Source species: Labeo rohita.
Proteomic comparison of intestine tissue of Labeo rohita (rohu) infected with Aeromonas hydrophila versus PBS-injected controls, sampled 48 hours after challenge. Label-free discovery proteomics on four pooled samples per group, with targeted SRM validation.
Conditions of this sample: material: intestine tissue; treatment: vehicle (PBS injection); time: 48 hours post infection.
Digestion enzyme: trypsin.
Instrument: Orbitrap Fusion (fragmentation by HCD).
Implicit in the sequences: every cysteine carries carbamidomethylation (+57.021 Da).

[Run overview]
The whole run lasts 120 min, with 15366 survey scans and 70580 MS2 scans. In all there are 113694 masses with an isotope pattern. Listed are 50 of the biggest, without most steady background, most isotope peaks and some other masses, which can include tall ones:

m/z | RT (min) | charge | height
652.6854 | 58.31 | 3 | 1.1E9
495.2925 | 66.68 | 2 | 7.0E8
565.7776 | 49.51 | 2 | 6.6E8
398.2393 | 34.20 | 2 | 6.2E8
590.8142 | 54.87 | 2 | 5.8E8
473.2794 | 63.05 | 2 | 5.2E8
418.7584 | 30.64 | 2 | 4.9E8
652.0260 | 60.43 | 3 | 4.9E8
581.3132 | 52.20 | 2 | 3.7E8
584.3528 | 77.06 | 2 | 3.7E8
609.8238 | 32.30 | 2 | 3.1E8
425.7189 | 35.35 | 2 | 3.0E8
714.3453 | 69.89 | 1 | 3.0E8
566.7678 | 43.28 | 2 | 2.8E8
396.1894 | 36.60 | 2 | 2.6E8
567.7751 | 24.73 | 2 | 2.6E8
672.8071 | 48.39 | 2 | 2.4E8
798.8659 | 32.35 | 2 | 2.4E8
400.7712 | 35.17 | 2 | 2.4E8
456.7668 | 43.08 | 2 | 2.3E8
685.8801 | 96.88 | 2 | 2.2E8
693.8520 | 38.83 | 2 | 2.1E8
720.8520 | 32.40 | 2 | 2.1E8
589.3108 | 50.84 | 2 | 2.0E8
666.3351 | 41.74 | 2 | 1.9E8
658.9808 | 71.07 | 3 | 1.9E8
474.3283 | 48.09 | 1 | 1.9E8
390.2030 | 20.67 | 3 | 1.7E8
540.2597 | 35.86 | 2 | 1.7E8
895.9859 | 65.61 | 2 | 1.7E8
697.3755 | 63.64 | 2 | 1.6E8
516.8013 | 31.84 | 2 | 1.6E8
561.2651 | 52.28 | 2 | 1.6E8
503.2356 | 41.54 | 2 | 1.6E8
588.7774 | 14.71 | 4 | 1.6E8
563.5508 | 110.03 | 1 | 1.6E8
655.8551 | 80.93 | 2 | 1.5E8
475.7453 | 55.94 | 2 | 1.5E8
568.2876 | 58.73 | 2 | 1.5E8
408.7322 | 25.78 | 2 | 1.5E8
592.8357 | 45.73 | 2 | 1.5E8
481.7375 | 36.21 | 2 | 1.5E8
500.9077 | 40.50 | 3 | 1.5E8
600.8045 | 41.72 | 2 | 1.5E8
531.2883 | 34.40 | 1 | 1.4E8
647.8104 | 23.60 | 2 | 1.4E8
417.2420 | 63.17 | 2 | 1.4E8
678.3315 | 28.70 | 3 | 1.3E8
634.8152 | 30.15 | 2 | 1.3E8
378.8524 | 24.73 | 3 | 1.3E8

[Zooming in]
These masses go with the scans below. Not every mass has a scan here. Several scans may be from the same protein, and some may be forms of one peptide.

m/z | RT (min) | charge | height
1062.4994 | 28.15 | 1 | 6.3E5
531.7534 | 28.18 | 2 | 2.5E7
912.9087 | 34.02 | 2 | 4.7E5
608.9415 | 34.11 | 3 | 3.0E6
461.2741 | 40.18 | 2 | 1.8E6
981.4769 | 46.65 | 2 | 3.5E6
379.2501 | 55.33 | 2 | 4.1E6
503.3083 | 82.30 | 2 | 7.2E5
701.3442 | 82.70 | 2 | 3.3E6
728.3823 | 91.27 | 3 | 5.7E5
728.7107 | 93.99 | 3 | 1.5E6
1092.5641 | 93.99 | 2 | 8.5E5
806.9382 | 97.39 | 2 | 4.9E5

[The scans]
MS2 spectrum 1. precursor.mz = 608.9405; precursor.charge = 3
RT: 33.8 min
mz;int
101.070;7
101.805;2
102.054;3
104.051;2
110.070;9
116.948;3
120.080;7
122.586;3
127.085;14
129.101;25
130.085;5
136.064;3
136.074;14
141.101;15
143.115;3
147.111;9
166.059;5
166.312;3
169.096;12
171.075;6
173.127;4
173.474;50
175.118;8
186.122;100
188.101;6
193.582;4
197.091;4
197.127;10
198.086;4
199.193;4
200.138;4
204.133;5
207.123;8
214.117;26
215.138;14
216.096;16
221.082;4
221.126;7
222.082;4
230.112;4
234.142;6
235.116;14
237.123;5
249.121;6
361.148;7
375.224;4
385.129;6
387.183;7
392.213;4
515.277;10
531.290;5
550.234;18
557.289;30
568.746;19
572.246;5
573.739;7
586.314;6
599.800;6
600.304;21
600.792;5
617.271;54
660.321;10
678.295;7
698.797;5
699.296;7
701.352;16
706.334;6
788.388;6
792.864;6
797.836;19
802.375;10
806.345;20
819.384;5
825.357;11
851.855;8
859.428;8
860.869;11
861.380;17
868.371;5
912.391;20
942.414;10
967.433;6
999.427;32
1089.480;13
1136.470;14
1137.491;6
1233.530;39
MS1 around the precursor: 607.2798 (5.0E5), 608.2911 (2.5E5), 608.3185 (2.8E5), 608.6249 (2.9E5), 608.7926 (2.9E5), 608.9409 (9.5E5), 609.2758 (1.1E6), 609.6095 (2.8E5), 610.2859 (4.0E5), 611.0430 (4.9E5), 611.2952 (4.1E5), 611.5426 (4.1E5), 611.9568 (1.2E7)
What it could be: {"NVNTYPHSSFQSQCR": 0.99}
Protein: Collagen alpha-6(VI) chain (H4Q32_017381, A0ABQ8LZM1)
Ion assignments: 101.070 = imm(Q); 110.070 = imm(H); 120.080 = imm(F); 136.074 = imm(Y); 175.118 = y1; 186.122 = a2; 188.101 = int NT-CO; 197.091 = b2-NH3; 198.086 = int NT-H2O; 207.123 = int PH-CO; 214.117 = b2; 216.096 = int NT; 235.116 = int PH; 550.234 = y4; 568.746 = y9^2; 617.271 = y10^2; 678.295 = y5; 698.797 = y11^2; 699.296 = y11^2+i; 797.836 = y13-NH3^2; 806.345 = y13^2; 825.357 = y6; 912.391 = y7; 999.427 = y8; 1136.470 = y9; 1233.530 = y10

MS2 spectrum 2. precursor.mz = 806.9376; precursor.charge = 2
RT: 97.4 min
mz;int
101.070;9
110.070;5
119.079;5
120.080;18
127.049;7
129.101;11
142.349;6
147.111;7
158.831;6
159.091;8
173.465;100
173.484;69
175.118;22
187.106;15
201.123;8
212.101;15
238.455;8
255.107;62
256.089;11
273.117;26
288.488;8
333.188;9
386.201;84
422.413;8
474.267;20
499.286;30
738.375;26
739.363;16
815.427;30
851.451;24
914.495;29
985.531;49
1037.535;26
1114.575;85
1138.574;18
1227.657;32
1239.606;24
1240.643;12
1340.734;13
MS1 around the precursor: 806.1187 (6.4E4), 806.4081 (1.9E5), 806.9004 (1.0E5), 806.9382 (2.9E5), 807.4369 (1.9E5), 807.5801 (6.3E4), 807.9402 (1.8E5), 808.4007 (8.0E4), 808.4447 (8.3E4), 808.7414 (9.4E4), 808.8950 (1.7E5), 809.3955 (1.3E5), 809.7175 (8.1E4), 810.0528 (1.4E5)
What it could be: {"[+43.0058]-TQLIEAVNNIGLER": 0.90}
Protein: Collagen alpha-6(VI) chain (H4Q32_017381, A0ABQ8LZM1)
Ion assignments: 101.070 = imm(Q); 175.118 = y1; 255.107 = b2-H2O; 256.089 = b2-NH3; 273.117 = b2; 386.201 = b3; 474.267 = y4; 499.286 = b4; 815.427 = y7; 914.495 = y8; 985.531 = y9; 1114.575 = y10; 1227.657 = y11; 1340.734 = y12

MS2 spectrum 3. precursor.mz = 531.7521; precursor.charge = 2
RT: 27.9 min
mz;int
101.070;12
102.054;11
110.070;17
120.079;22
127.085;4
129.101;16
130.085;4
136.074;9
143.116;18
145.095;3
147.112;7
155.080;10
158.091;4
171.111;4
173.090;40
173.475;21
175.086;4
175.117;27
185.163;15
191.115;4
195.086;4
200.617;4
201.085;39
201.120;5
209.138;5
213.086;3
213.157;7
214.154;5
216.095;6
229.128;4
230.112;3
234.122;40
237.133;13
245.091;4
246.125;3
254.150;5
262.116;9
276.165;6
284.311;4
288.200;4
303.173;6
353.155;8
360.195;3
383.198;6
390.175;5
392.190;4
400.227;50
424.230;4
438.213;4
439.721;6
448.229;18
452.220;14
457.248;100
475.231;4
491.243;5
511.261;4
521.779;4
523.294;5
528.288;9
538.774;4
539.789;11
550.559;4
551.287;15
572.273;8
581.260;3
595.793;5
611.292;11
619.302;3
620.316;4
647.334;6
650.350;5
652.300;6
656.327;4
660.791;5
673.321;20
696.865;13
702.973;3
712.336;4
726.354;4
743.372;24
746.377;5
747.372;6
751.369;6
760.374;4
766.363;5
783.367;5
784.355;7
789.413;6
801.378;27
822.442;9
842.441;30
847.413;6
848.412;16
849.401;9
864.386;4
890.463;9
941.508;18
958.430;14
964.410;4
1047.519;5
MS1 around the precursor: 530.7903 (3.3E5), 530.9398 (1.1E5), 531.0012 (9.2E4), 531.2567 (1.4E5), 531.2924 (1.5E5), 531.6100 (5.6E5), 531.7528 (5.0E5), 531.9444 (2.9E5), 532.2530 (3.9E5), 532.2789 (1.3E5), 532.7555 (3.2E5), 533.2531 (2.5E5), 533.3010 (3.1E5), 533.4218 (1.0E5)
What it could be: {"NFQTDPGQR": 0.99}
Protein: Collagen alpha-6(VI) chain (H4Q32_017381, A0ABQ8LZM1)
Ion assignments: 101.070 = imm(Q); 120.079 = imm(F); 158.091 = y1-NH3; 175.117 = y1; 229.128 = y4^2; 234.122 = a2; 245.091 = b2-NH3; 262.116 = b2; 303.173 = y2; 360.195 = y3; 390.175 = b3; 392.190 = y7-H2O^2; 457.248 = y4; 572.273 = y5; 673.321 = y6; 783.367 = y7-H2O; 784.355 = y7-NH3; 801.378 = y7

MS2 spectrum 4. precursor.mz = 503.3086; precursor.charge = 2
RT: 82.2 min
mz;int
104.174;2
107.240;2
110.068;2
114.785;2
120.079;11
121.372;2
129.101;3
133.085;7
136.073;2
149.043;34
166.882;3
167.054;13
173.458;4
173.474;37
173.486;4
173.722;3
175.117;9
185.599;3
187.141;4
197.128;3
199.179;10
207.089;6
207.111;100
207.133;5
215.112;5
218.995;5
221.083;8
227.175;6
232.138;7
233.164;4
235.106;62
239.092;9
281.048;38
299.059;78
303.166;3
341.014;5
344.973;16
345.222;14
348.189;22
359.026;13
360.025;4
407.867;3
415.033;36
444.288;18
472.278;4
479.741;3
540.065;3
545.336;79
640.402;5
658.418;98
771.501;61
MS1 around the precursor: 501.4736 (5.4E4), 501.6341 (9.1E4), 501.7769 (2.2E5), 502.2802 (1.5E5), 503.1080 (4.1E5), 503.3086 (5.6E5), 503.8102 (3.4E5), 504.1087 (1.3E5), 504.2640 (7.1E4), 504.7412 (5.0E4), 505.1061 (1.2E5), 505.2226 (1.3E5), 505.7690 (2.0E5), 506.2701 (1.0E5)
What it could be: {"SFILTVLGR": 0.99}
Protein: Collagen alpha-6(VI) chain (H4Q32_017381, A0ABQ8LZM1)
Ion assignments: 120.079 = imm(F); 175.117 = y1; 199.179 = int IL-CO; 207.111 = a2; 215.112 = y2-NH3; 227.175 = int IL; 232.138 = y2; 235.106 = b2; 345.222 = y3; 348.189 = b3; 444.288 = y4; 545.336 = y5; 640.402 = y6-H2O; 658.418 = y6; 771.501 = y7

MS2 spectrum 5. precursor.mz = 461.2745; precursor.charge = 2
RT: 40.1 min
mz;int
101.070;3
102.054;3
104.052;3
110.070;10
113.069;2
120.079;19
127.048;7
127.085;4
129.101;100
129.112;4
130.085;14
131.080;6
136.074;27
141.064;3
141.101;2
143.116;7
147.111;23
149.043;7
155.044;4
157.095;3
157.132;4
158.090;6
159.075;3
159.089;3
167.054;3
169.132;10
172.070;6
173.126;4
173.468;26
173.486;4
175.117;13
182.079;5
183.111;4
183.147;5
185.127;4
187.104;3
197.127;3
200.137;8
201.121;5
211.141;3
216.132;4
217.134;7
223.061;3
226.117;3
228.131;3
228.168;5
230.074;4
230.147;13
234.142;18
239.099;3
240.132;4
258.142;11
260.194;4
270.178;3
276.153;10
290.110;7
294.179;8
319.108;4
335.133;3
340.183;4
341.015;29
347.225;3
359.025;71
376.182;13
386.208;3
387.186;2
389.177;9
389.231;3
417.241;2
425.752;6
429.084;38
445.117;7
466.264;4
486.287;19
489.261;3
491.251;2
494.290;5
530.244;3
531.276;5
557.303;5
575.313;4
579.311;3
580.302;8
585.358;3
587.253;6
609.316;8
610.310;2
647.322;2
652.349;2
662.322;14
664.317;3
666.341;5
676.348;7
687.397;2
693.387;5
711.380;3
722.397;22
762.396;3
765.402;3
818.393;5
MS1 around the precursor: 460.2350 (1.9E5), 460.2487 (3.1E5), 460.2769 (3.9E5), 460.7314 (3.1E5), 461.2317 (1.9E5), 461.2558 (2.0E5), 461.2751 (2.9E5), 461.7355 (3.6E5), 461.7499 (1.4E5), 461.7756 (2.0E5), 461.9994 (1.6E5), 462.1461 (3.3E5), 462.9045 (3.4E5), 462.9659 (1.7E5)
What it could be: {"AKLDFISK": 0.99}
Protein: Collagen alpha-6(VI) chain (H4Q32_017381, A0ABQ8LZM1)
Ion assignments: 120.079 = imm(F); 129.101 = y1-H2O; 130.085 = y1-NH3; 147.111 = y1; 183.111 = b2-NH3; 200.137 = b2; 216.132 = y2-H2O; 234.142 = y2; 347.225 = y3; 417.241 = y7-NH3^2; 425.752 = y7^2; 494.290 = y4; 557.303 = b5-H2O; 575.313 = b5; 609.316 = y5; 722.397 = y6

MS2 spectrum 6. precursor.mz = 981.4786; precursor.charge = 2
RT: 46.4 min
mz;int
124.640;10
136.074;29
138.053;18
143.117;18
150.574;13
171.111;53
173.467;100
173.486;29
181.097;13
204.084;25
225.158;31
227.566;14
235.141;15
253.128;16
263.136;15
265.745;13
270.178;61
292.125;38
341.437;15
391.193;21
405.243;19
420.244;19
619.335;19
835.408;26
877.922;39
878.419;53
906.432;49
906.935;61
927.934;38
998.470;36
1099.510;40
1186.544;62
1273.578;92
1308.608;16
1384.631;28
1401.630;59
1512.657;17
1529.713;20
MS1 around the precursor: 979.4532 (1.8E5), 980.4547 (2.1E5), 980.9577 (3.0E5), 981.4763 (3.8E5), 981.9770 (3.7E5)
What it could be: {"VAVYQQSSTYSEAQSSVK": 0.99}
Protein: Collagen alpha-6(VI) chain (H4Q32_017381, A0ABQ8LZM1)
Ion assignments: 136.074 = imm(Y); 143.117 = a2; 171.111 = b2; 235.141 = int VY-CO; 263.136 = int VY; 270.178 = b3; 292.125 = int YQ; 391.193 = int VYQ; 420.244 = y4; 619.335 = y6; 835.408 = y8; 998.470 = y9; 1099.510 = y10; 1186.544 = y11; 1273.578 = y12; 1401.630 = y13; 1512.657 = y14-NH3

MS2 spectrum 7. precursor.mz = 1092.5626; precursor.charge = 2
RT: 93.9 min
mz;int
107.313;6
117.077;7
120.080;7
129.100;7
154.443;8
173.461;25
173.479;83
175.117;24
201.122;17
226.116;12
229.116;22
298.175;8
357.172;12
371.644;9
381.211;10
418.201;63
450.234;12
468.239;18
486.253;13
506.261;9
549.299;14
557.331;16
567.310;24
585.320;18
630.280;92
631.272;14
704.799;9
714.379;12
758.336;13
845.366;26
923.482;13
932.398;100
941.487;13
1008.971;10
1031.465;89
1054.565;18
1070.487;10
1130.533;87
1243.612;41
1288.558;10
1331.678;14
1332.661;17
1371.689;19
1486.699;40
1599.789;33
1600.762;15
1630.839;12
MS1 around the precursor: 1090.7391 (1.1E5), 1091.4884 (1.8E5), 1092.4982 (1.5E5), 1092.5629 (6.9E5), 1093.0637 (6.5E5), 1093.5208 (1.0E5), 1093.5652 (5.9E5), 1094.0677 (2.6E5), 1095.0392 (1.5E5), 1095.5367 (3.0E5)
What it could be: {"EVLGSVLDQIVVSSQPN[+0.9840]GADR": 0.99}
Protein: Collagen alpha-6(VI) chain (H4Q32_017381, A0ABQ8LZM1)
Ion assignments: 175.117 = y1; 201.122 = a2; 226.116 = int QP; 229.116 = b2; 357.172 = int LDQ; 381.211 = b4-H2O; 418.201 = y4; 468.239 = b5-H2O; 486.253 = b5; 567.310 = b6-H2O; 585.320 = b6; 630.280 = y6; 758.336 = y7; 845.366 = y8; 923.482 = b9-H2O; 932.398 = y9; 941.487 = b9; 1031.465 = y10; 1054.565 = b10; 1130.533 = y11; 1243.612 = y12; 1486.699 = y14; 1599.789 = y15

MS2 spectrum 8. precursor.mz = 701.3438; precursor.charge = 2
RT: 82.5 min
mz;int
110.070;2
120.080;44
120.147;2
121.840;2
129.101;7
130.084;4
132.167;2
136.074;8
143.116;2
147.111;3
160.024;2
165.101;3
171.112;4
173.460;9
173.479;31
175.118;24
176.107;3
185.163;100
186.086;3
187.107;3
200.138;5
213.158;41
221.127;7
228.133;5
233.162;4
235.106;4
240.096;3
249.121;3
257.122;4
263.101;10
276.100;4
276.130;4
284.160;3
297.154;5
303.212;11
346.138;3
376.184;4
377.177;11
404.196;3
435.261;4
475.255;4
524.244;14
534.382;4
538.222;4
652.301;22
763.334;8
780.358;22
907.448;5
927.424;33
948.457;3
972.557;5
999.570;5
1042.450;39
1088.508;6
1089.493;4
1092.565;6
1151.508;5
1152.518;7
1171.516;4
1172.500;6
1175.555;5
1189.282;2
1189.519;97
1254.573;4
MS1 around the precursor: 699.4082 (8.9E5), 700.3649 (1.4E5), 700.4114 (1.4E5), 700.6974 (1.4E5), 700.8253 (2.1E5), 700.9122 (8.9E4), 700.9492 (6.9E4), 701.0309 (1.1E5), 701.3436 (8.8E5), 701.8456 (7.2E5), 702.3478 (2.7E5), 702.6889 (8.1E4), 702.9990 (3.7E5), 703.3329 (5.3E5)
What it could be: {"VIFDFQQFSDR": 0.99}
Protein: Collagen alpha-6(VI) chain (H4Q32_017381, A0ABQ8LZM1)
Ion assignments: 120.080 = imm(F); 175.118 = y1; 185.163 = a2; 213.158 = b2; 235.106 = int FS; 257.122 = int QQ; 263.101 = int FD; 276.130 = int FQ; 376.184 = int IFD; 377.177 = y3; 475.255 = b4; 524.244 = y4; 538.222 = int FDFQ; 652.301 = y5; 763.334 = y6-NH3; 780.358 = y6; 927.424 = y7; 1042.450 = y8; 1171.516 = y9-H2O; 1172.500 = y9-NH3; 1189.519 = y9

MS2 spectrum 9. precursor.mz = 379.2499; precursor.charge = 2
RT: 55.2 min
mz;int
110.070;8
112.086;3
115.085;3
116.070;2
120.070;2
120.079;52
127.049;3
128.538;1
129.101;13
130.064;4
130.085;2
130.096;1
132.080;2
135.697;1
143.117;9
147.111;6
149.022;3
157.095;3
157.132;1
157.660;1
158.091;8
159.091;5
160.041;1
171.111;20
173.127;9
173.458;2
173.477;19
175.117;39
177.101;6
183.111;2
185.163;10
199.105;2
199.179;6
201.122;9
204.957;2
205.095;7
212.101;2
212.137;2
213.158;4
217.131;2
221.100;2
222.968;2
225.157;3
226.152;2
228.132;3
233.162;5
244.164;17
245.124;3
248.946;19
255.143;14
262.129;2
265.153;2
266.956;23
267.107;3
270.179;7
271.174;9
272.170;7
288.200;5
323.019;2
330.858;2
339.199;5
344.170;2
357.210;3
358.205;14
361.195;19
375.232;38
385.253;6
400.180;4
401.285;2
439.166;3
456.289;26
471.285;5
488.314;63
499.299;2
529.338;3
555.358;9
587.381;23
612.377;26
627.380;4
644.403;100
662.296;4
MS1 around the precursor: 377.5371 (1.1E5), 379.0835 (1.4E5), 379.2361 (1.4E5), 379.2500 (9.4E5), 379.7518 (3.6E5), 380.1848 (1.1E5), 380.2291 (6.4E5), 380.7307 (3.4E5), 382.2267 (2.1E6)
What it could be: {"LGVISLR": 0.80, "LGVLSLR": 0.15, "LGVLSIR": 0.05}
Mass alone cannot separate the I and L versions.
Protein: Collagen alpha-6(VI) chain (H4Q32_017381, A0ABQ8LZM1)
Ion assignments under the best match: 112.086 = imm(R-NH3); 129.101 = int GV-CO; 143.117 = a2; 157.095 = int GV; 158.091 = y1-NH3; 171.111 = b2; 173.127 = int IS-CO; 175.117 = y1; 183.111 = int IS-H2O; 185.163 = int VI-CO; 201.122 = int IS; 213.158 = int VI; 270.179 = b3; 271.174 = y2-NH3; 288.200 = y2; 357.210 = int GVIS; 358.205 = y3-NH3; 375.232 = y3; 471.285 = y4-NH3; 488.314 = y4; 587.381 = y5; 627.380 = y6-NH3; 644.403 = y6
Probably co-isolated: FGVALPR (2+), giving 205.095 = b2; 272.170 = y2; 385.253 = y3; 456.289 = y4; 555.358 = y5; 612.377 = y6

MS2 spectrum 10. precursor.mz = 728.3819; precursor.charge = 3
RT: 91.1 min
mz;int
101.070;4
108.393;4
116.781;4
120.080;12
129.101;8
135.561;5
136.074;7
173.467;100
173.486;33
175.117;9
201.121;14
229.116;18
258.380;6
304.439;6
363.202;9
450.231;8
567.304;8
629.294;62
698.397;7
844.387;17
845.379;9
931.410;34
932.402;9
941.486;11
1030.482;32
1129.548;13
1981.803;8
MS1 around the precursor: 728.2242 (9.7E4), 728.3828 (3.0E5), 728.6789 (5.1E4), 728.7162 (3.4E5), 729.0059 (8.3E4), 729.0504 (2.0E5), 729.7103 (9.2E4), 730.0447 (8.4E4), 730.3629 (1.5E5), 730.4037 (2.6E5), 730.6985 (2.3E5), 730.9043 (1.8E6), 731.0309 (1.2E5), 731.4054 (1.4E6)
Relative to scan 7, this peptide measures about 0.99 Da lighter. Shared peaks include scan 7's b2, b9 and y1. Moved by the same mass: that scan's y6 to 629.294, y8 to 844.387, y9 to 931.410, y10 to 1030.482, y11 to 1129.548.
What it could be: {"EVLGSVLDQIVVSSQPNGADR": 0.90}
Protein: Collagen alpha-6(VI) chain (H4Q32_017381, A0ABQ8LZM1)
Ion assignments: 101.070 = imm(Q); 175.117 = y1; 201.121 = a2; 229.116 = b2; 567.304 = b6-H2O; 629.294 = y6; 698.397 = b7; 844.387 = y8; 931.410 = y9; 941.486 = b9; 1030.482 = y10; 1129.548 = y11

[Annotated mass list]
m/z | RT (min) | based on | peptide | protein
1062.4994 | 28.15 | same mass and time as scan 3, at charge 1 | NFQTDPGQR | Collagen alpha-6(VI) chain (A0ABQ8LZM1)
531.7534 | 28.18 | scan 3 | NFQTDPGQR | Collagen alpha-6(VI) chain (A0ABQ8LZM1)
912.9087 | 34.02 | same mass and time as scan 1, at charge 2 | NVNTYPHSSFQSQCR | Collagen alpha-6(VI) chain (A0ABQ8LZM1)
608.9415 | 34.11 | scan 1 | NVNTYPHSSFQSQCR | Collagen alpha-6(VI) chain (A0ABQ8LZM1)
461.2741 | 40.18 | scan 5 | AKLDFISK | Collagen alpha-6(VI) chain (A0ABQ8LZM1)
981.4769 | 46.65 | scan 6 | VAVYQQSSTYSEAQSSVK | Collagen alpha-6(VI) chain (A0ABQ8LZM1)
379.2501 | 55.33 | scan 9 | LGVISLR (I or L uncertain) | Collagen alpha-6(VI) chain (A0ABQ8LZM1)
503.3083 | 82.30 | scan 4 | SFILTVLGR | Collagen alpha-6(VI) chain (A0ABQ8LZM1)
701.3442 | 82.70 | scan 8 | VIFDFQQFSDR | Collagen alpha-6(VI) chain (A0ABQ8LZM1)
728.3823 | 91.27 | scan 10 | EVLGSVLDQIVVSSQPNGADR | Collagen alpha-6(VI) chain (A0ABQ8LZM1)
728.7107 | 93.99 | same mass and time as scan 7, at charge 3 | EVLGSVLDQIVVSSQPN[+0.9840]GADR | Collagen alpha-6(VI) chain (A0ABQ8LZM1)
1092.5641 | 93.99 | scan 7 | EVLGSVLDQIVVSSQPN[+0.9840]GADR | Collagen alpha-6(VI) chain (A0ABQ8LZM1)
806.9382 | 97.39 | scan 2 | [+43.0058]-TQLIEAVNNIGLER | Collagen alpha-6(VI) chain (A0ABQ8LZM1)

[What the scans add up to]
- Scans 1, 2, 3, 4, 5, 6, 7, 8, 9 and 10: 9 peptides of Collagen alpha-6(VI) chain (H4Q32_017381, A0ABQ8LZM1). These scans cover residues 1877-1890, 1950-1956, 1963-1971, 2029-2049, 2053-2081, 2139-2146 and 2209-2232 of its 2437 residues.